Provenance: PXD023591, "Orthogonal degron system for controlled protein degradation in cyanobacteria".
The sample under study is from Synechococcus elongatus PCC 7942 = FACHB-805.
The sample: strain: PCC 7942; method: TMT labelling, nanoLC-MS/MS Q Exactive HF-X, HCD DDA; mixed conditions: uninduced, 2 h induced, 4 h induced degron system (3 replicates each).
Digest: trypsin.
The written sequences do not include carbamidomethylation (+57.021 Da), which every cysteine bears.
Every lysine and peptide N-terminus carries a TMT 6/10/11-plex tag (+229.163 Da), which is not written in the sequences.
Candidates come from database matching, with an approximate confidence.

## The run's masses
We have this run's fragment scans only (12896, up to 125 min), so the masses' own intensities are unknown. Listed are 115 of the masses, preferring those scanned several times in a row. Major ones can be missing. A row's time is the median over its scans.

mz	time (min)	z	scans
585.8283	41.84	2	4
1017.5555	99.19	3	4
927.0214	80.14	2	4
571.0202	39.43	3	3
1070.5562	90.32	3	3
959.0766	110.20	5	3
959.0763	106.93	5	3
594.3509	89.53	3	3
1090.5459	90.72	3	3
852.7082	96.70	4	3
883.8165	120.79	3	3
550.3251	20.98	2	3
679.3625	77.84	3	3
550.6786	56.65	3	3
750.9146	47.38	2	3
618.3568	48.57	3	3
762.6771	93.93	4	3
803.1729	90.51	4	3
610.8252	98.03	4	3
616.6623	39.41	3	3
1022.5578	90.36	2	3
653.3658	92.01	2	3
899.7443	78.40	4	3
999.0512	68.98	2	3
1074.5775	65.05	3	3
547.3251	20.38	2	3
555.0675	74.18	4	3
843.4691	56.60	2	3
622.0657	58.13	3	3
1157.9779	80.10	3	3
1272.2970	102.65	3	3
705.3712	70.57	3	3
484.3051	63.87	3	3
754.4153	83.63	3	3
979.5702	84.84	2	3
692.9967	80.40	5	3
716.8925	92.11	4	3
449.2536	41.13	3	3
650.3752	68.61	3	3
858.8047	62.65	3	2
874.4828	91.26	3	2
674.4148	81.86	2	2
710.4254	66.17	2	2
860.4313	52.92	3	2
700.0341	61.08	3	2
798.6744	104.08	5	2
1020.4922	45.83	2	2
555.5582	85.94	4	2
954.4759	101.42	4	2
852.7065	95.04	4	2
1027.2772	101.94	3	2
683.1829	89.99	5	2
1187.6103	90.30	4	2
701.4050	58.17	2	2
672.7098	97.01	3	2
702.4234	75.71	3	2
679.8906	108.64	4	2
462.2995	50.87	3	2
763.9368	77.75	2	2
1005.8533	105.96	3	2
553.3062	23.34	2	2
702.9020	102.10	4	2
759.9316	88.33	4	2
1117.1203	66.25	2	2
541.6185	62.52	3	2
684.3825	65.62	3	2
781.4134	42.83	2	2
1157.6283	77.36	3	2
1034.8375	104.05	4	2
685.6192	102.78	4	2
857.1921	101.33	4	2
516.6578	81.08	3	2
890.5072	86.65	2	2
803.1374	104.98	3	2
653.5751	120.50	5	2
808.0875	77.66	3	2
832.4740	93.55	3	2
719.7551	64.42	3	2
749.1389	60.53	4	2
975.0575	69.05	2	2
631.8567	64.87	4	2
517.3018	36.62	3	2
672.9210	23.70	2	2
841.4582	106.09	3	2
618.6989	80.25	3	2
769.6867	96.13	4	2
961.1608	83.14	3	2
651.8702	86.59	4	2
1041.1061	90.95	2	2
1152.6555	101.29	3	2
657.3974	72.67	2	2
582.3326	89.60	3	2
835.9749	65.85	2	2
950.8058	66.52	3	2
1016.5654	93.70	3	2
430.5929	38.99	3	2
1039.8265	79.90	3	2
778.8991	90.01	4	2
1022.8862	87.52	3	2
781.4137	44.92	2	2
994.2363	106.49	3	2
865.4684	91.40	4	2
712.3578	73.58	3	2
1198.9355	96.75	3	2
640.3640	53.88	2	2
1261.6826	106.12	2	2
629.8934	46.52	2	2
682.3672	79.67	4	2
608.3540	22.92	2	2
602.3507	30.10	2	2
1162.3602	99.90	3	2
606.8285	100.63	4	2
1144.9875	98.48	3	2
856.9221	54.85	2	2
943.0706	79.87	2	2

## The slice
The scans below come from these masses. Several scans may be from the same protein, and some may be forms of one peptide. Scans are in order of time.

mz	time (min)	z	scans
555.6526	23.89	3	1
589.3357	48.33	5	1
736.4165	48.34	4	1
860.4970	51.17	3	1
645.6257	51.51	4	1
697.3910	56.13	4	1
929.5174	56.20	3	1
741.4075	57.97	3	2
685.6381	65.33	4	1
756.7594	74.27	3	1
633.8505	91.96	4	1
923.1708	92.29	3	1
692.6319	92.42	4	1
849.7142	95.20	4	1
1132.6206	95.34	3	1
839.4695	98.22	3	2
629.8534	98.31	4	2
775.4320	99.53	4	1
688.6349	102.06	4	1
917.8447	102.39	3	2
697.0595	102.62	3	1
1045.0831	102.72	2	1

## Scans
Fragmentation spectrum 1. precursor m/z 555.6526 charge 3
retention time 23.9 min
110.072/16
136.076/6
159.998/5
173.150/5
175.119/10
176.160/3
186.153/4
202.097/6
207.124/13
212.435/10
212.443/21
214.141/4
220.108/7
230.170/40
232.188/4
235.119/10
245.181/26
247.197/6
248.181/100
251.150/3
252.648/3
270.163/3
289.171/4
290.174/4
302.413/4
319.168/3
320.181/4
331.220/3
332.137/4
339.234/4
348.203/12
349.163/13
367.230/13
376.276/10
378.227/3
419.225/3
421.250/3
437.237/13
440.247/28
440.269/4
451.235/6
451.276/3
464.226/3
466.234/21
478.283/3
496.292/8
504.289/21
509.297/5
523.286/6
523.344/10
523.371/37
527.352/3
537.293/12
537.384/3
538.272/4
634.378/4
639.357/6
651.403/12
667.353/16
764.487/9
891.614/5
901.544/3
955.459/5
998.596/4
Identified fragments:
mz,ion
376.28,y1 +K
523.34,y2 +F
651.40,y3 +Q
764.49,y4 +L
901.54,y5 +H
451.28,y5(2+)
998.60,y6 +P
367.23,b1 +H
504.29,b2 +H
252.65,b2(2+)
667.35,b3 +Y
451.24,b5(2+) +PH
634.38,y3-NH3
339.23,a1
639.36,a3
348.20,int. PHL
110.07,imm H
136.08,imm Y
230.17,intact tag
Putative peptide: HHYPHLQFK
Confidence: firm, 99%
Alternative assignments: none close

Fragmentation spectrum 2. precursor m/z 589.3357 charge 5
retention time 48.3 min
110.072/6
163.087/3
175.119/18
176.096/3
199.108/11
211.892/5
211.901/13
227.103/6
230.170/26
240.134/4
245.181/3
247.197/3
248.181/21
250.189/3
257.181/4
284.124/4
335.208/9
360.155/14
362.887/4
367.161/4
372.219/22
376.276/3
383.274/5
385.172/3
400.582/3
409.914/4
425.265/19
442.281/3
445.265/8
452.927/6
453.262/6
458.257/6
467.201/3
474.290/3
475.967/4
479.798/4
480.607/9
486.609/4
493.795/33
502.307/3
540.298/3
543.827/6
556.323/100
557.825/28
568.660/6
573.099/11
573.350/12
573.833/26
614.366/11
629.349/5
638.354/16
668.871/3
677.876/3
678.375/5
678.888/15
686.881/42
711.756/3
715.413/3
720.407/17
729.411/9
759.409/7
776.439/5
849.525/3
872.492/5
Identified fragments:
mz,ion
175.12,y1 +R
776.44,y7
445.27,y8(2+) +I
573.83,y11(2+) +GTV
638.35,y12(2+) +E
686.88,y13(2+) +P
458.26,y13(3+)
849.53,b3 +FKD
425.27,b3(2+)
493.80,b4(2+) +H
557.83,b5(2+) +Q
372.22,b5(3+)
614.37,b6(2+) +L
409.91,b6(3+)
678.89,b7(2+) +E
452.93,b7(3+)
729.41,b8(2+) +T
486.61,b8(3+)
759.41,y7-NH3
872.49,y8-NH3
629.35,y12-H2O(2+)
677.88,y13-H2O(2+)
678.38,y13-NH3(2+)
720.41,b8-H2O(2+)
199.11,int. PE-CO
227.10,int. PE
284.12,int. PEG
385.17,int. PEGT
110.07,imm H
230.17,intact tag
453.26,b7(3+) iso1
Putative peptide: FKDHQLETLPEGTVIGTSSLRR
Confidence: firm, 99%
Alternative assignments: none close

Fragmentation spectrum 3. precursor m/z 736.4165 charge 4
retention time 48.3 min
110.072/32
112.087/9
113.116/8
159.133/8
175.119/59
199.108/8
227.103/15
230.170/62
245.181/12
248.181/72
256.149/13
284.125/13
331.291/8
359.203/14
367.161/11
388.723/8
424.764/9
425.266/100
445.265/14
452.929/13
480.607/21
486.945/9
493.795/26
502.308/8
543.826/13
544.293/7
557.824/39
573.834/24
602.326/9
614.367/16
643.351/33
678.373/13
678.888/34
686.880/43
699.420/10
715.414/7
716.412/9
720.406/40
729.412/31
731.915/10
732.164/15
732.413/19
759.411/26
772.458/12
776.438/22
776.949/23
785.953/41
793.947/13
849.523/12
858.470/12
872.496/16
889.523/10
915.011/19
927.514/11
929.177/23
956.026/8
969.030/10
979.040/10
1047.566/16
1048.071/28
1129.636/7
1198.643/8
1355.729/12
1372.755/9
The same neutral mass as scan 2, at another charge and at about the same time. Shared peaks include that scan's b7(2+), b7(3+), b8(2+), y1, y7, y8(2+), y11(2+) and y13(2+).
Identified fragments:
mz,ion
175.12,y1 +R
776.44,y7
388.72,y7(2+)
889.52,y8 +I
445.27,y8(2+)
573.83,y11(2+) +GTV
1372.76,y13 +PE
686.88,y13(2+)
793.95,y15(2+) +TL
858.47,y16(2+) +E
915.01,y17(2+) +L
979.04,y18(2+) +Q
1047.57,y19(2+) +H
849.52,b3 +FKD
425.27,b3(2+)
493.80,b4(2+) +H
557.82,b5(2+) +Q
614.37,b6(2+) +L
678.89,b7(2+) +E
452.93,b7(3+)
729.41,b8(2+) +T
785.95,b9(2+) +L
927.51,b12(2+) +PEG
759.41,y7-NH3
872.50,y8-NH3
1129.64,y11-NH3
1355.73,y13-NH3
678.37,y13-NH3(2+)
720.41,b8-H2O(2+)
776.95,b9-H2O(2+)
969.03,b13-H2O(2+)
731.92,parent-H2O(4+)
732.16,parent-NH3(4+)
199.11,int. PE-CO
227.10,int. PE
284.13,int. PEG
110.07,imm H
112.09,imm R-NH3
230.17,intact tag
732.41,parent-NH3(4+) iso1
1048.07,y19(2+) iso1
Putative peptide: FKDHQLETLPEGTVIGTSSLRR
Confidence: firm, 99%
Alternative assignments: none close

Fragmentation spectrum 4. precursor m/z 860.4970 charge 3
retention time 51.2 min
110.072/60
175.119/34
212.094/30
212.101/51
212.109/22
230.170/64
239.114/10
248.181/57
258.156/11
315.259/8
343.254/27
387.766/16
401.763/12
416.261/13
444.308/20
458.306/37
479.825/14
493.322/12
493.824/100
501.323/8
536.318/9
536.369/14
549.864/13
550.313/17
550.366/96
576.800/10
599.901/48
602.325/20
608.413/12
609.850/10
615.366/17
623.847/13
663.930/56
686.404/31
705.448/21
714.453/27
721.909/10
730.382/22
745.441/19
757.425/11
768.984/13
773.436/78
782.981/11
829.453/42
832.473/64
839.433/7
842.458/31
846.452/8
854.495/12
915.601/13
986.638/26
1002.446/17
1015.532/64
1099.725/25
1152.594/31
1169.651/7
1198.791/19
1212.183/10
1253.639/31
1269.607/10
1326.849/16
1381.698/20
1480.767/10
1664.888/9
Identified fragments:
mz,ion
175.12,y1 +R
416.26,y3 +LQ
602.33,y5 +GE
730.38,y6 +Q
829.45,y7 +V
1015.53,y8 +W
1152.59,y9 +H
576.80,y9(2+)
1253.64,y10 +T
1381.70,y11 +Q
1480.77,y12 +V
1664.89,y14 +AL
401.76,b3(2+) +KSQ
915.60,b4 +L
458.31,b4(2+)
986.64,b5 +A
493.82,b5(2+)
1099.73,b6 +L
550.37,b6(2+)
1198.79,b7 +V
599.90,b7(2+)
1326.85,b8 +Q
663.93,b8(2+)
714.45,b9(2+) +T
782.98,b10(2+) +H
705.45,b9-H2O(2+)
854.50,parent-H2O(3+)
239.11,int. TH
110.07,imm H
230.17,intact tag
Putative peptide: KSQLALVQTHWVQGELQR
Confidence: firm, 99%
Alternative assignments: none close

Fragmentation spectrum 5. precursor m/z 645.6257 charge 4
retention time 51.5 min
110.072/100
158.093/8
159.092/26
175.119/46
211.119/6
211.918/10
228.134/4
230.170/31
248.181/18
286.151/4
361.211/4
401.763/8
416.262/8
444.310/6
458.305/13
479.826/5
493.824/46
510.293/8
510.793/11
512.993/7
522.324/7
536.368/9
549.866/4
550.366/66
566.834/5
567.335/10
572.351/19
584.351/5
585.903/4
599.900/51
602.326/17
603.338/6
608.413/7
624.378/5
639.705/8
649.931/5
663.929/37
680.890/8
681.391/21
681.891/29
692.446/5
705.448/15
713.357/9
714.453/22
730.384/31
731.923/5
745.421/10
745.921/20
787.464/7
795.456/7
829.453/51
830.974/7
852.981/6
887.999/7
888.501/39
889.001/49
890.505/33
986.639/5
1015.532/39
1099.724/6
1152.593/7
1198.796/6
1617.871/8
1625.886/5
Same neutral mass as scan 4, at another charge and at about the same time. Shared peaks include scan 4's b9(2+), y1, y3, y5, y6, y7, y8 and y9.
Identified fragments:
mz,ion
175.12,y1 +R
416.26,y3 +LQ
602.33,y5 +GE
730.38,y6 +Q
829.45,y7 +V
1015.53,y8 +W
1152.59,y9 +H
401.76,b3(2+) +KSQ
458.31,b4(2+) +L
986.64,b5 +A
493.82,b5(2+)
1099.72,b6 +L
550.37,b6(2+)
1198.80,b7 +V
599.90,b7(2+)
663.93,b8(2+) +Q
714.45,b9(2+) +T
522.32,b10(3+) +H
584.35,b11(3+) +W
158.09,y1-NH3
286.15,y2-NH3
713.36,y6-NH3
705.45,b9-H2O(2+)
228.13,int. VQ
110.07,imm H
159.09,imm W
230.17,intact tag
Putative peptide: KSQLALVQTHWVQGELQR
Confidence: firm, 99%
Alternative assignments: none close

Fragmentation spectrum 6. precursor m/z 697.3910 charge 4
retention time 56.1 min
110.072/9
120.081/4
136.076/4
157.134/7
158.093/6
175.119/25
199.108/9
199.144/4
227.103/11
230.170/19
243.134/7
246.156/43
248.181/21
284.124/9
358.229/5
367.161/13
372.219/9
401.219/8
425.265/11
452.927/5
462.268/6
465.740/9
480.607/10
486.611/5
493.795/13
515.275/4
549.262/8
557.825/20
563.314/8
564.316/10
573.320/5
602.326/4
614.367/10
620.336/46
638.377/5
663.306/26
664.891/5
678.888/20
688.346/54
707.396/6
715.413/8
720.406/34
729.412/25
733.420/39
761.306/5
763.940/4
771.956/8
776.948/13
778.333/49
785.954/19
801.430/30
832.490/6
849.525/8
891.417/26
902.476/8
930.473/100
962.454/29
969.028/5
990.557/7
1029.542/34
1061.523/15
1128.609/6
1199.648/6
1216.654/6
Relative to scan 3, the neutral mass is about 156.10 Da lighter. The peaks in common include scan 3's b4(2+), b5(2+), b6(2+), b7(2+), b7(3+), b8(2+), b9(2+) and y1. Shifted by that mass: that scan's y7 to 620.34 (y6 here), y8 to 733.42 (y7 here), y13 to 1216.65 (y12 here).
Identified fragments:
mz,ion
175.12,y1 +R
462.27,y4 +SSL
563.31,y5 +T
620.34,y6 +G
733.42,y7 +I
832.49,y8 +V
990.56,y10 +GT
1216.65,y12 +PE
849.53,b3 +FKD
425.27,b3(2+)
493.80,b4(2+) +H
557.83,b5(2+) +Q
372.22,b5(3+)
614.37,b6(2+) +L
678.89,b7(2+) +E
452.93,b7(3+)
729.41,b8(2+) +T
486.61,b8(3+)
785.95,b9(2+) +L
158.09,y1-NH3
602.33,y6-H2O
715.41,y7-H2O
720.41,b8-H2O(2+)
776.95,b9-H2O(2+)
969.03,b13-H2O(2+)
284.12,int. PEG
110.07,imm H
120.08,imm F
230.17,intact tag
Putative peptide: FKDHQLETLPEGTVIGTSSLR
Confidence: firm, 99%
Alternative assignments: none close

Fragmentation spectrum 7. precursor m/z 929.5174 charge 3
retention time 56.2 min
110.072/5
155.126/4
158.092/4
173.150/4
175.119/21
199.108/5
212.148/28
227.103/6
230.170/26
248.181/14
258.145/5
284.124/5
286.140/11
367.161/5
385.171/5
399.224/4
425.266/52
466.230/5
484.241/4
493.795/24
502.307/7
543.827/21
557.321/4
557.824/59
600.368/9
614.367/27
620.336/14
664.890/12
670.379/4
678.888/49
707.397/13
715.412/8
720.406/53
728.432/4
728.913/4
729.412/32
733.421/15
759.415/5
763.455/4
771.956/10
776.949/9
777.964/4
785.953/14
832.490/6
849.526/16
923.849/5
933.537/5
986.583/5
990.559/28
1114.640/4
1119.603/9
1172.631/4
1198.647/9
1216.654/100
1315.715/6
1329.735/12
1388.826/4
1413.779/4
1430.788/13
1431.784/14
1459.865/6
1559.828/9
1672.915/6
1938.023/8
The same neutral mass as scan 6, in a different charge state and at about the same time. Recurring here: scan 6's b8(2+), b9(2+), y1, y6, y7, y8, y10 and y12.
Identified fragments:
mz,ion
175.12,y1 +R
620.34,y6
733.42,y7 +I
832.49,y8 +V
933.54,y9 +T
990.56,y10 +G
1119.60,y11 +E
1216.65,y12 +P
1329.74,y13 +L
1430.79,y14 +T
1559.83,y15 +E
1672.92,y16 +L
1938.02,y18 +HQ
849.53,b3 +FKD
425.27,b3(2+)
986.58,b4 +H
493.80,b4(2+)
1114.64,b5 +Q
557.82,b5(2+)
614.37,b6(2+) +L
678.89,b7(2+) +E
729.41,b8(2+) +T
785.95,b9(2+) +L
158.09,y1-NH3
715.41,y7-H2O
1198.65,y12-H2O
670.38,b7-NH3(2+)
720.41,b8-H2O(2+)
776.95,b9-H2O(2+)
923.85,parent-NH3(3+)
199.11,int. PE-CO
227.10,int. PE
258.15,int. GTV
284.12,int. PEG
385.17,int. PEGT
484.24,int. PEGTV
110.07,imm H
230.17,intact tag
1431.78,y14 iso1
Putative peptide: FKDHQLETLPEGTVIGTSSLR
Confidence: firm, 99%
Alternative assignments: none close

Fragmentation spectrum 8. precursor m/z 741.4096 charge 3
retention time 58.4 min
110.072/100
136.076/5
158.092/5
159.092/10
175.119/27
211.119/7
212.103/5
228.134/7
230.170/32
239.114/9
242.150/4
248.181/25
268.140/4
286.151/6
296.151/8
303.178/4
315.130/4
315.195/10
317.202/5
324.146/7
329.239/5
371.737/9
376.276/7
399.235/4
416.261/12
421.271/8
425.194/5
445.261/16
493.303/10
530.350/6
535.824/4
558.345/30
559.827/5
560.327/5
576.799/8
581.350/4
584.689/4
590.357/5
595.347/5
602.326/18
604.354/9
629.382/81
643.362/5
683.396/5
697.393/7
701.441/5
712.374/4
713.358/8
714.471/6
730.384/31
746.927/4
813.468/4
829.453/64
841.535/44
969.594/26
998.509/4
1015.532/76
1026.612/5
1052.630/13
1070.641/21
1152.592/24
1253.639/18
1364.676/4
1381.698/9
Relative to scan 4, the neutral mass is about 357.26 Da lighter. Recurring here: scan 4's y5, y6, y7, y8, y9, y9(2+), y10 and y11. Shifted by that mass, divided by the ion's charge: scan 4's b4 to 558.35 (b3 here), b5 to 629.38 (b4 here), b7 to 841.54 (b6 here), b8 to 969.59 (b7 here), b10(2+) to 604.35 (b9(2+) here).
Identified fragments:
mz,ion
175.12,y1 +R
303.18,y2 +Q
416.26,y3 +L
602.33,y5 +GE
730.38,y6 +Q
829.45,y7 +V
1015.53,y8 +W
1152.59,y9 +H
576.80,y9(2+)
1253.64,y10 +T
1381.70,y11 +Q
317.20,b1 +S
445.26,b2 +Q
558.35,b3 +L
629.38,b4 +A
841.54,b6 +LV
969.59,b7 +Q
1070.64,b8 +T
604.35,b9(2+) +H
697.39,b10(2+) +W
746.93,b11(2+) +V
158.09,y1-NH3
286.15,y2-NH3
399.24,y3-NH3
712.37,y6-H2O
713.36,y6-NH3
998.51,y8-NH3
1364.68,y11-NH3
1052.63,b8-H2O
595.35,b9-H2O(2+)
530.35,a3
211.12,int. TH-CO
228.13,int. VQ
239.11,int. TH
242.15,int. QL
296.15,int. HW-CO
315.13,int. QGE
324.15,int. HW
425.19,int. THW
110.07,imm H
159.09,imm W
230.17,intact tag
Putative peptide: SQLALVQTHWVQGELQR
Confidence: firm, 99%
Alternative assignments: none close

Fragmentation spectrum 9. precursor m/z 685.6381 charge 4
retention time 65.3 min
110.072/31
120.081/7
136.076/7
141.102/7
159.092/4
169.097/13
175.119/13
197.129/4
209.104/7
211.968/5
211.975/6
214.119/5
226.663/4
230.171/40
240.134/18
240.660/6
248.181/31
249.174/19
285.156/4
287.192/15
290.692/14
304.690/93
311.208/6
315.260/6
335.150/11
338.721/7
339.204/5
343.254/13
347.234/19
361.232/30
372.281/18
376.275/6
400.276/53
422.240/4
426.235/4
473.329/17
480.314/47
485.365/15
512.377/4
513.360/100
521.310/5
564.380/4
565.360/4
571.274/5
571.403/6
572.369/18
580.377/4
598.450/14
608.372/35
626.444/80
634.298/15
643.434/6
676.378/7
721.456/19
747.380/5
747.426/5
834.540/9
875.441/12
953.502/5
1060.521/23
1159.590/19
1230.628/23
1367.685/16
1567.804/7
Identified fragments:
mz,ion
175.12,y1 +R
335.15,y2 +C
634.30,y5 +GIE
747.38,y6 +L
875.44,y8 +GA
1060.52,y10 +GQ
1159.59,y11 +V
1230.63,y12 +A
1367.69,y13 +H
1567.80,y15 +SL
953.50,y19(2+)
343.25,b1 +I
480.31,b2 +H
240.66,b2(2+)
608.37,b3 +Q
304.69,b3(2+)
721.46,b4 +L
361.23,b4(2+)
834.54,b5 +I
315.26,a1
580.38,a3
141.10,int. PA-CO
169.10,int. PA
209.10,int. HA
240.13,int. PAA
285.16,int. VGQ
339.20,int. PAAV
426.24,int. PAAVS
110.07,imm H
230.17,intact tag
Putative peptide: IHQLIPAAVSLHAVGQGALGIECR
Confidence: firm, 99%
Alternative assignments: none close

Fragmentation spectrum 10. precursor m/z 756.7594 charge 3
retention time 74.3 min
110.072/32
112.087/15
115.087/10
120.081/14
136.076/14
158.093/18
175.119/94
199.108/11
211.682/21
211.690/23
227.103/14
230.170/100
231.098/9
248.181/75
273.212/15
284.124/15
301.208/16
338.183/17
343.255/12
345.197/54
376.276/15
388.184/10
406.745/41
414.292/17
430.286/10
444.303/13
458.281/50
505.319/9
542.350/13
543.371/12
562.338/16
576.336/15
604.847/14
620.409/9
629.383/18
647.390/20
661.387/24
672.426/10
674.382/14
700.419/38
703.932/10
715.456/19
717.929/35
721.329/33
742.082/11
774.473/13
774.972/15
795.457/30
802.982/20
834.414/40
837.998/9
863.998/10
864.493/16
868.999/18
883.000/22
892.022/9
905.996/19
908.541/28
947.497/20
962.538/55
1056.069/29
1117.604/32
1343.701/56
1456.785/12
Identified fragments:
mz,ion
175.12,y1 +R
721.33,y6
834.41,y7 +L
947.50,y8 +I
1117.60,y10 +GL
1343.70,y12 +PE
1456.79,y13 +L
906.00,y16(2+) +PTR
962.54,y17(2+) +L
345.20,b1 +D
458.28,b2 +L
406.75,b5(2+) +PTR
576.34,b8(2+) +LPE
604.85,b9(2+) +G
661.39,b10(2+) +L
717.93,b11(2+) +I
774.47,b12(2+) +L
802.98,b13(2+) +G
883.00,b14(2+) +C
158.09,y1-NH3
388.18,y3-NH3
795.46,b5-NH3
908.54,b6-NH3
430.29,a2
199.11,int. PT
227.10,int. PE
231.10,int. TE
284.12,int. PEG
112.09,imm R-NH3
230.17,intact tag
774.97,b12(2+) iso1
Putative peptide: DLPTRLPEGLILGCVTER
Confidence: firm, 99%
Alternative assignments: none close

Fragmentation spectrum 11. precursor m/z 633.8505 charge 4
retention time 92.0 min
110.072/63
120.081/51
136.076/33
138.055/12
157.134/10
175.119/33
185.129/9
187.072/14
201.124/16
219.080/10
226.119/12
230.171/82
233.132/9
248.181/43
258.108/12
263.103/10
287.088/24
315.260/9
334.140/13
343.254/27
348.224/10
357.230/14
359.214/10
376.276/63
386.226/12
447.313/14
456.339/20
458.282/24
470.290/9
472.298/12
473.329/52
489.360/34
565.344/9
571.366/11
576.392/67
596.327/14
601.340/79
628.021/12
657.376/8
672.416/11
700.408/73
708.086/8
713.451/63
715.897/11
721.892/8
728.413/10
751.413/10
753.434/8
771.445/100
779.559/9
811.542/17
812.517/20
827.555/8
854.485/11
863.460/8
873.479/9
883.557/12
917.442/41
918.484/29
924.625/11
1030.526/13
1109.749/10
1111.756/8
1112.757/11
Identified fragments:
mz,ion
376.28,y1 +K
489.36,y2 +L
576.39,y3 +S
713.45,y4 +H
357.23,y4(2+)
812.52,y5 +V
883.56,y6 +A
715.90,y11(2+)
751.41,y12(2+) +A
359.21,b1 +E
472.30,b2 +L
601.34,b3 +E
700.41,b4 +V
771.45,b5 +A
918.48,b6 +M[+15.9949]
348.22,y4-H2O(2+)
753.43,b5-H2O
854.49,b6-CH4SO
672.42,a4
157.13,int. LA-CO
185.13,int. LA
187.07,int. GE
201.12,int. SL
219.08,int. AM[+15.9949]
258.11,int. AGE
263.10,int. DF
334.14,int. DFA
110.07,imm H
120.08,imm F
230.17,intact tag
Putative peptide: ELEVAM[+15.9949]LAGEVDFAVHSLK
Confidence: firm, 99%
Alternative assignments: none close

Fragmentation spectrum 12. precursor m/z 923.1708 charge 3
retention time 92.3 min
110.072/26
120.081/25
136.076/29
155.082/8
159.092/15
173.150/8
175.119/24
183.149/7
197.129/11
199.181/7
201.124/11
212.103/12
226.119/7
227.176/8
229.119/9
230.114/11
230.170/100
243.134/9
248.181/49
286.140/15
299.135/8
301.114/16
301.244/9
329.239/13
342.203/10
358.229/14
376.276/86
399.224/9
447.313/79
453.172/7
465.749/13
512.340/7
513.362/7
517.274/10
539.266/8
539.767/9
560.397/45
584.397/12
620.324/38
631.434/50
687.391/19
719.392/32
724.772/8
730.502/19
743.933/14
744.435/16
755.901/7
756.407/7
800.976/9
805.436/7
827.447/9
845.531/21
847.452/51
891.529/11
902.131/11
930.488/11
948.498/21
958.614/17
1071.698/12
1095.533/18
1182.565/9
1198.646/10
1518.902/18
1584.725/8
Identified fragments:
mz,ion
376.28,y1 +K
447.31,y2 +A
560.40,y3 +L
631.43,y4 +A
730.50,y5 +V
845.53,y6 +D
958.61,y7 +L
1071.70,y8 +I
358.23,b1 +Q
620.32,b3 +FD
719.39,b4 +V
847.45,b5 +Q
948.50,b6 +T
1095.53,b7 +M[+15.9949]
1182.57,b8 +S
930.49,b6-H2O
199.18,int. II-CO
201.12,int. DI-CO
212.10,int. QT-H2O
227.18,int. II
229.12,int. DI
230.11,int. QT
286.14,int. GDI
301.11,int. QGD
342.20,int. DII
399.22,int. GDII
120.08,imm F
230.17,intact tag
Putative peptide: QFDVQTM[+15.9949]STQGDIILDVALAK
Confidence: firm, 99%
Alternative assignments: none close

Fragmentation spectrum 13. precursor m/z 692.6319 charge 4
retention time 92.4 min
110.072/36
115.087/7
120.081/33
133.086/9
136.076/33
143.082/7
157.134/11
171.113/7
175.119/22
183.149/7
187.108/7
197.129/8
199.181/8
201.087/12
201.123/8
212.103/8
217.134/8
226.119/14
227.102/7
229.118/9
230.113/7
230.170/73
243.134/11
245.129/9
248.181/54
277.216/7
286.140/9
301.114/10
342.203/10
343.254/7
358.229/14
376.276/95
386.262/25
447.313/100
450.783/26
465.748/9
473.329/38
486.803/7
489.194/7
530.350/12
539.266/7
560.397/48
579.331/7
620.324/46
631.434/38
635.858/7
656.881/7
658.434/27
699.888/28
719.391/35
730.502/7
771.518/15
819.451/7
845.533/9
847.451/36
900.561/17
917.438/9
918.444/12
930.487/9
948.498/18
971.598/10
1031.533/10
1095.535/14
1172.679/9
Same neutral mass as scan 12, at another charge and at about the same time. Recurring here: that scan's b6, b7, y1, y2, y3, y4, y5 and y6.
Identified fragments:
mz,ion
376.28,y1 +K
447.31,y2 +A
560.40,y3 +L
631.43,y4 +A
730.50,y5 +V
845.53,y6 +D
358.23,b1 +Q
620.32,b3 +FD
719.39,b4 +V
847.45,b5 +Q
948.50,b6 +T
1095.54,b7 +M[+15.9949]
930.49,b6-H2O
1031.53,b7-CH4SO
819.45,a5
171.11,int. VA
201.12,int. DI-CO
212.10,int. QT-H2O
229.12,int. DI
230.11,int. QT
286.14,int. GDI
301.11,int. QGD
342.20,int. DII
120.08,imm F
230.17,intact tag
Putative peptide: QFDVQTM[+15.9949]STQGDIILDVALAK
Confidence: firm, 99%
Alternative assignments: none close

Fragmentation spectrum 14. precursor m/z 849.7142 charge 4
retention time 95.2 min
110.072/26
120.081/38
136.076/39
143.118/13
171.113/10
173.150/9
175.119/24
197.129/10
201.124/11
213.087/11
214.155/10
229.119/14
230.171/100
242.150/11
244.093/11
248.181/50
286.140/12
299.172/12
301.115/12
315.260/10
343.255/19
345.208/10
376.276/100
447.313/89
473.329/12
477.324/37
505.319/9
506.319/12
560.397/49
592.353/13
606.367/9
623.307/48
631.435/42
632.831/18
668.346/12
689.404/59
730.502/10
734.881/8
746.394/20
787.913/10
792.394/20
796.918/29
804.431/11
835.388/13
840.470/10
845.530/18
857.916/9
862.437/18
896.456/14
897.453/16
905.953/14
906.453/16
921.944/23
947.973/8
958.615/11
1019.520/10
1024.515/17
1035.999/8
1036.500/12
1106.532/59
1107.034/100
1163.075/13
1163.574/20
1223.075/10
Compared with scan 13, this peptide measures about 628.33 Da heavier. Shared peaks include that scan's y1, y2, y3, y4, y5 and y6.
Identified fragments:
mz,ion
376.28,y1 +K
447.31,y2 +A
560.40,y3 +L
631.44,y4 +A
730.50,y5 +V
845.53,y6 +D
958.62,y7 +L
343.26,b1 +L
506.32,b2 +Y
632.83,b8(2+)
746.39,b10(2+) +VQ
796.92,b11(2+) +T
862.44,b12(2+) +M
905.95,b13(2+) +S
1106.53,b17(2+)
1163.08,b18(2+) +I
787.91,b11-H2O(2+)
947.97,b14-NH3(2+)
315.26,a1
143.12,int. VA-CO
171.11,int. VA
201.12,int. DI-CO
213.09,int. PD
229.12,int. DI
286.14,int. GDI
301.12,int. QGD
120.08,imm F
136.08,imm Y
230.17,intact tag
906.45,b13(2+) iso1
1107.03,b17(2+) iso1
1163.57,b18(2+) iso1
Putative peptide: LYPDRQFDVQTMSTQGDIILDVALAK
Confidence: firm, 99%
Alternative assignments: none close
Likely also present: FMDPDEFKDMQIDTSGELTGVGIQLSQDPDTK (5+, m/z 849.83): y2 477.32, y3 592.35, b3 623.31, y4 689.40, y5 804.43, b5 835.39, y7 1019.52

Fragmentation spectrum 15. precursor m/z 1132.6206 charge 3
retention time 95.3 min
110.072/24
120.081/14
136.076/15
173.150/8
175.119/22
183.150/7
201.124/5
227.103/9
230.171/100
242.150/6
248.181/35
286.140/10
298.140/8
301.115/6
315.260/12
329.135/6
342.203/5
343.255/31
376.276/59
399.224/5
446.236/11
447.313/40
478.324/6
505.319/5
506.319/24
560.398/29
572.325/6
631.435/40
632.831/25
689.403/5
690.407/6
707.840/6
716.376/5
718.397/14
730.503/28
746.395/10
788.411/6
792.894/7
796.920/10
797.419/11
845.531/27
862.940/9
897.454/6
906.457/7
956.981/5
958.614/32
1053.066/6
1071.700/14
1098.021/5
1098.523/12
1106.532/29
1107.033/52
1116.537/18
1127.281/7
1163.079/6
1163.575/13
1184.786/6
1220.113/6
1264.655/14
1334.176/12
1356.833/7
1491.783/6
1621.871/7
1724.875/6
Same neutral mass as scan 14, in a different charge state and at about the same time. Shared peaks include that scan's b18(2+), y1, y2, y3, y4, y5, y6 and y7.
Identified fragments:
mz,ion
376.28,y1 +K
447.31,y2 +A
560.40,y3 +L
631.44,y4 +A
730.50,y5 +V
845.53,y6 +D
958.61,y7 +L
1071.70,y8 +I
1184.79,y9 +I
1356.83,y11 +GD
343.26,b1 +L
506.32,b2 +Y
718.40,b4 +PD
1264.66,b8
632.83,b8(2+)
1491.78,b10 +VQ
746.40,b10(2+)
796.92,b11(2+) +T
1106.53,b17(2+)
1163.08,b18(2+) +I
788.41,b11-NH3(2+)
1098.02,b17-NH3(2+)
315.26,a1
478.32,a2
690.41,a4
286.14,int. GDI
301.12,int. QGD
342.20,int. DII
399.22,int. GDII
120.08,imm F
136.08,imm Y
230.17,intact tag
797.42,b11(2+) iso1
1098.52,b17-NH3(2+) iso1
1107.03,b17(2+) iso1
1163.58,b18(2+) iso1
Putative peptide: LYPDRQFDVQTMSTQGDIILDVALAK
Confidence: firm, 99%
Alternative assignments: none close

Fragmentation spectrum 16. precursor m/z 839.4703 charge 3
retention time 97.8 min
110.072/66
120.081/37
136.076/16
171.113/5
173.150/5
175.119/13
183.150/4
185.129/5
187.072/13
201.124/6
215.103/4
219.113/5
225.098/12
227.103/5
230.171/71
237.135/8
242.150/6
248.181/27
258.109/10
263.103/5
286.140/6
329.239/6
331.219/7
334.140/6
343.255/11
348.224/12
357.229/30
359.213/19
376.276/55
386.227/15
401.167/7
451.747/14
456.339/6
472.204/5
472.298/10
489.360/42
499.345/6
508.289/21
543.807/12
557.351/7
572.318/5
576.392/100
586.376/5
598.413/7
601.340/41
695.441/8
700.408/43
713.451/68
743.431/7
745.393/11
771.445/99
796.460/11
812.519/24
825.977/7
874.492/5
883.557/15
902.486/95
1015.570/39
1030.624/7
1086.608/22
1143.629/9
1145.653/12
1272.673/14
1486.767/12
Against scan 11, this peptide measures about 15.98 Da lighter. Shared peaks include scan 11's b5, y1, y2, y3, y4, y4(2+), y5 and y6. Shifted by that mass: that scan's b6 to 902.49.
Identified fragments:
mz,ion
376.28,y1 +K
489.36,y2 +L
576.39,y3 +S
713.45,y4 +H
357.23,y4(2+)
812.52,y5 +V
883.56,y6 +A
1030.62,y7 +F
1145.65,y8 +D
359.21,b1 +E
472.30,b2 +L
601.34,b3 +E
700.41,b4 +V
771.45,b5 +A
902.49,b6 +M
1015.57,b7 +L
1086.61,b8 +A
1143.63,b9 +G
1272.67,b10 +E
1486.77,b12 +VD
695.44,y4-H2O
348.22,y4-H2O(2+)
331.22,a1
874.49,a6
171.11,int. VA
185.13,int. LA
187.07,int. GE
201.12,int. SL
215.10,int. VD
219.11,int. FA
225.10,int. HS
237.14,int. VH
242.15,int. LAG
258.11,int. AGE
263.10,int. DF
286.14,int. GEV
334.14,int. DFA
401.17,int. GEVD
110.07,imm H
120.08,imm F
230.17,intact tag
Putative peptide: ELEVAMLAGEVDFAVHSLK
Confidence: firm, 99%
Alternative assignments: none close

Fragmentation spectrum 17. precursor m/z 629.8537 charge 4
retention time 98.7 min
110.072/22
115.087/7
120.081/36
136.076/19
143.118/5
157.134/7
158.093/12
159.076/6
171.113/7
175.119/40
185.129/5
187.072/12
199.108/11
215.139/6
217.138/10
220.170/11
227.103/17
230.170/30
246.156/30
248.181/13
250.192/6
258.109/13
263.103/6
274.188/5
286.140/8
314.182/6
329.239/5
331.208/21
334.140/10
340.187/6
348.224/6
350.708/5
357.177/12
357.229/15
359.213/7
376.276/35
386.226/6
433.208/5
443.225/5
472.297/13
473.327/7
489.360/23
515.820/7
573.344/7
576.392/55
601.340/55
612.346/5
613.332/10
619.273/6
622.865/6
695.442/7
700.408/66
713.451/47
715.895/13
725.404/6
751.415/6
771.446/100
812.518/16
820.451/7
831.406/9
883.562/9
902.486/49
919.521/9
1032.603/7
Same neutral mass as scan 16, in a different charge state. Recurring here: scan 16's b6, y1, y2, y3, y4, y4(2+), y5 and y6.
Identified fragments:
mz,ion
376.28,y1 +K
489.36,y2 +L
576.39,y3 +S
713.45,y4 +H
357.23,y4(2+)
812.52,y5 +V
883.56,y6 +A
515.82,y7(2+) +F
622.87,y9(2+) +VD
715.90,y11(2+) +GE
751.42,y12(2+) +A
359.21,b1 +E
472.30,b2 +L
601.34,b3 +E
700.41,b4 +V
771.45,b5 +A
902.49,b6 +M
695.44,y4-H2O
348.22,y4-H2O(2+)
573.34,a3
143.12,int. VA-CO
157.13,int. LA-CO
159.08,int. GE-CO
171.11,int. VA
185.13,int. LA
187.07,int. GE
258.11,int. AGE
263.10,int. DF
286.14,int. GEV
334.14,int. DFA
357.18,int. AGEV
433.21,int. VDFA
110.07,imm H
120.08,imm F
230.17,intact tag
Putative peptide: ELEVAMLAGEVDFAVHSLK
Confidence: firm, 99%
Alternative assignments: none close

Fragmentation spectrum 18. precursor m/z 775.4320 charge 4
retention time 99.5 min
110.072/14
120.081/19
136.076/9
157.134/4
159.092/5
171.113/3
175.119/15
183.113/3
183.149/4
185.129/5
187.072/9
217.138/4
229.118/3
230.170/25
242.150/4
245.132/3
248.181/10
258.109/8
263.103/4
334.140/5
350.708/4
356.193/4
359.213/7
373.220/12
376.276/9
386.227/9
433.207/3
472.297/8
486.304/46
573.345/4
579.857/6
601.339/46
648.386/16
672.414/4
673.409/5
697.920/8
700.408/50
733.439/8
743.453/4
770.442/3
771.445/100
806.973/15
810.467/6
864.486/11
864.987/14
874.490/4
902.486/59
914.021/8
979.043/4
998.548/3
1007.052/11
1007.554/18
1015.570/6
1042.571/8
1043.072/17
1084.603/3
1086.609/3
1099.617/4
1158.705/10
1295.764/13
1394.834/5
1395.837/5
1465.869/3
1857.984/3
Relative to scan 16, the neutral mass is about 582.31 Da heavier. Shared peaks include scan 16's b1, b2, b3, b4, b5, b6, b7 and b8. Shifted by that mass, divided by the ion's charge: that scan's y3 to 1158.71 (y8 here), y4 to 1295.76 (y9 here), y4(2+) to 648.39 (y9(2+) here), y5 to 1394.83 (y10 here), y6 to 1465.87 (y11 here).
Identified fragments:
mz,ion
175.12,y1 +R
373.22,y3 +PT
486.30,y4 +L
1158.71,y8
579.86,y8(2+)
1295.76,y9 +H
648.39,y9(2+)
1394.83,y10 +V
697.92,y10(2+)
1465.87,y11 +A
733.44,y11(2+)
806.97,y12(2+) +F
864.49,y13(2+) +D
914.02,y14(2+) +V
1007.05,y16(2+) +GE
1042.57,y17(2+) +A
359.21,b1 +E
472.30,b2 +L
601.34,b3 +E
700.41,b4 +V
771.45,b5 +A
902.49,b6 +M
1015.57,b7 +L
1086.61,b8 +A
356.19,y3-NH3
998.55,y16-NH3(2+)
573.35,a3
672.41,a4
743.45,a5
874.49,a6
157.13,int. LA-CO
171.11,int. VA
185.13,int. LA
187.07,int. GE
217.14,int. ML-CO
229.12,int. EV
242.15,int. LAG
245.13,int. ML
258.11,int. AGE
263.10,int. DF
334.14,int. DFA
433.21,int. VDFA
673.41,int. SLKD
110.07,imm H
120.08,imm F
230.17,intact tag
864.99,y13(2+) iso1
1007.55,y16(2+) iso1
1043.07,y17(2+) iso1
1395.84,y10 iso1
Putative peptide: ELEVAMLAGEVDFAVHSLKDLPTR
Confidence: firm, 99%
Alternative assignments: none close

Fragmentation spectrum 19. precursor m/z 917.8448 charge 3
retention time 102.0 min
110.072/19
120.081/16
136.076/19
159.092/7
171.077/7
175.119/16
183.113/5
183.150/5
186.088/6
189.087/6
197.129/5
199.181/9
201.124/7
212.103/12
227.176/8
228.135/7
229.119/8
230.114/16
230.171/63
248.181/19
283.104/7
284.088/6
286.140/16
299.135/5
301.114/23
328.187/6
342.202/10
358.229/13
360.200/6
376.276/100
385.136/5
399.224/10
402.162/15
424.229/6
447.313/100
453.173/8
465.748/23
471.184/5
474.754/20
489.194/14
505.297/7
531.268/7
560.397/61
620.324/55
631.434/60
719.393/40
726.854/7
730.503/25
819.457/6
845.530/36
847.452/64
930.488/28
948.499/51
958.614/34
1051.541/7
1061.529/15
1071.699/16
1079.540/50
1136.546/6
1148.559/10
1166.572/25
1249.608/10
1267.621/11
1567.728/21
Compared with scan 12, the neutral mass is about 15.98 Da lighter. Recurring here: that scan's y1, y2, y3, y4, y5, y6, y7 and y8. Shifted by that mass: scan 12's b7 to 1079.54, b8 to 1166.57.
Identified fragments:
mz,ion
376.28,y1 +K
447.31,y2 +A
560.40,y3 +L
631.43,y4 +A
730.50,y5 +V
845.53,y6 +D
958.61,y7 +L
1071.70,y8 +I
358.23,b1 +Q
505.30,b2 +F
620.32,b3 +D
719.39,b4 +V
847.45,b5 +Q
948.50,b6 +T
1079.54,b7 +M
1166.57,b8 +S
1267.62,b9 +T
1567.73,b12 +QGD
930.49,b6-H2O
1061.53,b7-H2O
1148.56,b8-H2O
1249.61,b9-H2O
819.46,a5
1051.54,a7
171.08,int. ST-H2O
186.09,int. QG
189.09,int. ST
199.18,int. II-CO
201.12,int. DI-CO
212.10,int. QT-H2O
227.18,int. II
228.14,int. VQ
229.12,int. DI
230.11,int. QT
286.14,int. GDI
301.11,int. QGD
328.19,int. LDV
342.20,int. DII
399.22,int. GDII
402.16,int. TQGD
120.08,imm F
230.17,intact tag
Putative peptide: QFDVQTMSTQGDIILDVALAK
Confidence: firm, 99%
Alternative assignments: none close

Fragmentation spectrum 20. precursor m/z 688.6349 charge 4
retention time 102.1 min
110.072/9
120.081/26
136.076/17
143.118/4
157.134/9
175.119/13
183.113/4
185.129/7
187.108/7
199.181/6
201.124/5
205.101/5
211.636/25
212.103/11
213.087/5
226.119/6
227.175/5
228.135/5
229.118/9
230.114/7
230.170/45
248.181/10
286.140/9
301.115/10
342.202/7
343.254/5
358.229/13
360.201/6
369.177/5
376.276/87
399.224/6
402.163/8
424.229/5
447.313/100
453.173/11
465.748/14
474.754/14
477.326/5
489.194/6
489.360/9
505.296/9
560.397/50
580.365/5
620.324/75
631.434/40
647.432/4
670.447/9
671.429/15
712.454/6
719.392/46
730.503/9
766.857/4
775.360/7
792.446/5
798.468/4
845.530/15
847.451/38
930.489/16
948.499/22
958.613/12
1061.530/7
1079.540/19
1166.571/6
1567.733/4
The same neutral mass as scan 19, at another charge and at about the same time. The peaks in common include scan 19's b12, y1, y2, y3, y4, y5, y6 and y7.
Identified fragments:
mz,ion
376.28,y1 +K
447.31,y2 +A
560.40,y3 +L
631.43,y4 +A
730.50,y5 +V
845.53,y6 +D
958.61,y7 +L
358.23,b1 +Q
505.30,b2 +F
620.32,b3 +D
719.39,b4 +V
847.45,b5 +Q
948.50,b6 +T
1079.54,b7 +M
1166.57,b8 +S
1567.73,b12
930.49,b6-H2O
1061.53,b7-H2O
157.13,int. AL-CO
185.13,int. AL
199.18,int. II-CO
201.12,int. DI-CO
212.10,int. QT-H2O
227.18,int. II
228.14,int. VQ
229.12,int. DI
230.11,int. QT
286.14,int. GDI
301.12,int. QGD
342.20,int. DII
399.22,int. GDII
402.16,int. TQGD
120.08,imm F
230.17,intact tag
Putative peptide: QFDVQTMSTQGDIILDVALAK
Confidence: firm, 99%
Alternative assignments: none close

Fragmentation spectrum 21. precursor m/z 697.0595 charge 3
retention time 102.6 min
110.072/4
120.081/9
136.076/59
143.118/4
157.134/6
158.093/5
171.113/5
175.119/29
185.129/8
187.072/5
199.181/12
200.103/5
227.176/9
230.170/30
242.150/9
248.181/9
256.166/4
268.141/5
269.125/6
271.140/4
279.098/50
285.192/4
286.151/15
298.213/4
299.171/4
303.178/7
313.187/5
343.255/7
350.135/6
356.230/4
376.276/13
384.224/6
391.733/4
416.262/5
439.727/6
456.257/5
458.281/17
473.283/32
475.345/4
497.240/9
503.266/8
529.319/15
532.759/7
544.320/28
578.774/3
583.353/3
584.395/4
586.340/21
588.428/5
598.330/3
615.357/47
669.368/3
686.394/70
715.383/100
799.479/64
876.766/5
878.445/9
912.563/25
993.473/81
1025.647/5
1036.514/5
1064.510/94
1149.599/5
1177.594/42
Identified fragments:
mz,ion
175.12,y1 +R
303.18,y2 +Q
416.26,y3 +L
473.28,y4 +G
544.32,y5 +A
615.36,y6 +A
686.39,y7 +A
799.48,y8 +L
912.56,y9 +I
1025.65,y10 +L
343.26,b1 +L
458.28,b2 +D
529.32,b3 +A
586.34,b4 +G
715.38,b5 +E
878.45,b6 +Y
993.47,b7 +D
1064.51,b8 +A
1177.59,b9 +L
158.09,y1-NH3
286.15,y2-NH3
456.26,y4-NH3
598.33,y6-NH3
669.37,y7-NH3
391.73,y8-NH3(2+)
1036.51,a8
1149.60,a9
143.12,int. GL-CO
157.13,int. AL-CO
171.11,int. GL
185.13,int. AL
187.07,int. DA
199.18,int. LI-CO
200.10,int. AAG
227.18,int. LI
242.15,int. LQ
256.17,int. LAA
271.14,int. AAAG
279.10,int. YD
298.21,int. ALI
299.17,int. GLQ
313.19,int. AAGL
350.14,int. GEY
136.08,imm Y
230.17,intact tag
Putative peptide: LDAGEYDALILAAAGLQR
Confidence: firm, 99%
Alternative assignments: none close

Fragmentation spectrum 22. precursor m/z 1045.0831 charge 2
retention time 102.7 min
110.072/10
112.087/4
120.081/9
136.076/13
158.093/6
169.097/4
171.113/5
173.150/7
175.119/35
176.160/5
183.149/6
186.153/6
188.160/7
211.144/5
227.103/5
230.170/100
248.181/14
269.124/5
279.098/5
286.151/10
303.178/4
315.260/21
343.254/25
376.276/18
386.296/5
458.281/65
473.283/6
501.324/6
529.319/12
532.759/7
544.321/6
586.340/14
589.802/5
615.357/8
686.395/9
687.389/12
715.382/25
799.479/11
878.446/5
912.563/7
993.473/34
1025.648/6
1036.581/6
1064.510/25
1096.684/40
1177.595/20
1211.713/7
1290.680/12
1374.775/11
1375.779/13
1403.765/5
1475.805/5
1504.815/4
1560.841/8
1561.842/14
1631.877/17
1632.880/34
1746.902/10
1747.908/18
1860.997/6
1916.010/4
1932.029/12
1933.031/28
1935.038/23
Same neutral mass as scan 21, in a different charge state and at about the same time. Recurring here: that scan's y2, y4, y5, y6, y7, y8, y9 and y10.
Identified fragments:
mz,ion
175.12,y1 +R
303.18,y2 +Q
473.28,y4 +GL
544.32,y5 +A
615.36,y6 +A
686.40,y7 +A
799.48,y8 +L
912.56,y9 +I
1025.65,y10 +L
1096.68,y11 +A
1211.71,y12 +D
1374.78,y13 +Y
1560.84,y15 +GE
1631.88,y16 +A
1746.90,y17 +D
343.25,b1 +L
458.28,b2 +D
529.32,b3 +A
586.34,b4 +G
715.38,b5 +E
878.45,b6 +Y
993.47,b7 +D
1064.51,b8 +A
1177.60,b9 +L
1290.68,b10 +I
1403.77,b11 +L
158.09,y1-NH3
286.15,y2-NH3
315.26,a1
501.32,a3
687.39,a5
171.11,int. GL
279.10,int. YD
112.09,imm R-NH3
136.08,imm Y
230.17,intact tag
1375.78,y13 iso1
1561.84,y15 iso1
1747.91,y17 iso1
Putative peptide: LDAGEYDALILAAAGLQR
Confidence: firm, 99%
Alternative assignments: none close

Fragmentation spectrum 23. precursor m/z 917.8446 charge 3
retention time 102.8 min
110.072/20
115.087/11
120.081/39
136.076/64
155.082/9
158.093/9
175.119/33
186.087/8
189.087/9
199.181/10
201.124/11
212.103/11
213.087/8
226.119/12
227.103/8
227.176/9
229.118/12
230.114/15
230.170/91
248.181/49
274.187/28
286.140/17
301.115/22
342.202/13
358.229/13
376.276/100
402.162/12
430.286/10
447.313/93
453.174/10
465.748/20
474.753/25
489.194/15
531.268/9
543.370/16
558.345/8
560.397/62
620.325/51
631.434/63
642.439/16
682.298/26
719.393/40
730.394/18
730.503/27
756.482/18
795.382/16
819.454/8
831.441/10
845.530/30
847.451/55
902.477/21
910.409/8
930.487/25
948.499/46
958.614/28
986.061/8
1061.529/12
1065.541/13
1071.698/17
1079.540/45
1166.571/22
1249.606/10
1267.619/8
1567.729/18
The same precursor as scan 19. Recurring here: that scan's y1, y2, y3, y4, y5, y6, y7 and y8.
Identified fragments:
mz,ion
376.28,y1 +K
447.31,y2 +A
560.40,y3 +L
631.43,y4 +A
730.50,y5 +V
845.53,y6 +D
958.61,y7 +L
1071.70,y8 +I
358.23,b1 +Q
620.33,b3 +FD
719.39,b4 +V
847.45,b5 +Q
948.50,b6 +T
1079.54,b7 +M
1166.57,b8 +S
1267.62,b9 +T
1567.73,b12 +QGD
430.29,y2-NH3
543.37,y3-NH3
930.49,b6-H2O
1061.53,b7-H2O
1249.61,b9-H2O
819.45,a5
158.09,int. QG-CO
186.09,int. QG
189.09,int. ST
199.18,int. II-CO
201.12,int. DI-CO
212.10,int. QT-H2O
227.18,int. II
229.12,int. DI
230.11,int. QT
286.14,int. GDI
301.12,int. QGD
342.20,int. DII
402.16,int. TQGD
120.08,imm F
230.17,intact tag
Putative peptide: QFDVQTMSTQGDIILDVALAK
Confidence: firm, 99%
Alternative assignments: none close

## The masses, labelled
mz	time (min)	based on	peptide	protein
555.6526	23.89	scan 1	HHYPHLQFK	hemC
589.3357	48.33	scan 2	FKDHQLETLPEGTVIGTSSLRR	hemC
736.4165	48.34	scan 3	FKDHQLETLPEGTVIGTSSLRR	hemC
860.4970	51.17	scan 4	KSQLALVQTHWVQGELQR	hemC
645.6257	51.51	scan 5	KSQLALVQTHWVQGELQR	hemC
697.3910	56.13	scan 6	FKDHQLETLPEGTVIGTSSLR	hemC
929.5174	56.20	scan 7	FKDHQLETLPEGTVIGTSSLR	hemC
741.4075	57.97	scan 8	SQLALVQTHWVQGELQR	hemC
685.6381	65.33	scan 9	IHQLIPAAVSLHAVGQGALGIECR	hemC
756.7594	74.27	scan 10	DLPTRLPEGLILGCVTER	hemC
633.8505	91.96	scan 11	ELEVAM[+15.9949]LAGEVDFAVHSLK	hemC
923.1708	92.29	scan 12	QFDVQTM[+15.9949]STQGDIILDVALAK	hemC
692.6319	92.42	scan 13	QFDVQTM[+15.9949]STQGDIILDVALAK	hemC
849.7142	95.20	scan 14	LYPDRQFDVQTMSTQGDIILDVALAK	hemC
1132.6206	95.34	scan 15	LYPDRQFDVQTMSTQGDIILDVALAK	hemC
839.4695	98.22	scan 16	ELEVAMLAGEVDFAVHSLK	hemC
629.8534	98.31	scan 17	ELEVAMLAGEVDFAVHSLK	hemC
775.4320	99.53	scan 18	ELEVAMLAGEVDFAVHSLKDLPTR	hemC
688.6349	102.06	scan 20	QFDVQTMSTQGDIILDVALAK	hemC
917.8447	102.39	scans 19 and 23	QFDVQTMSTQGDIILDVALAK	hemC
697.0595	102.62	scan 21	LDAGEYDALILAAAGLQR	hemC
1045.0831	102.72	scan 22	LDAGEYDALILAAAGLQR	hemC

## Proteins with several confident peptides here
- Scans 1, 2, 3, 4, 5, 6, 7, 8, 9, 10, 11, 12, 13, 14, 15, 16, 17, 18, 19, 20, 21, 22 and 23: 12 peptides of Porphobilinogen deaminase (hemC, Q31PM2). These scans cover residues 15-58, 68-104, 117-138, 144-152, 165-182 and 189-212 of its 320 residues.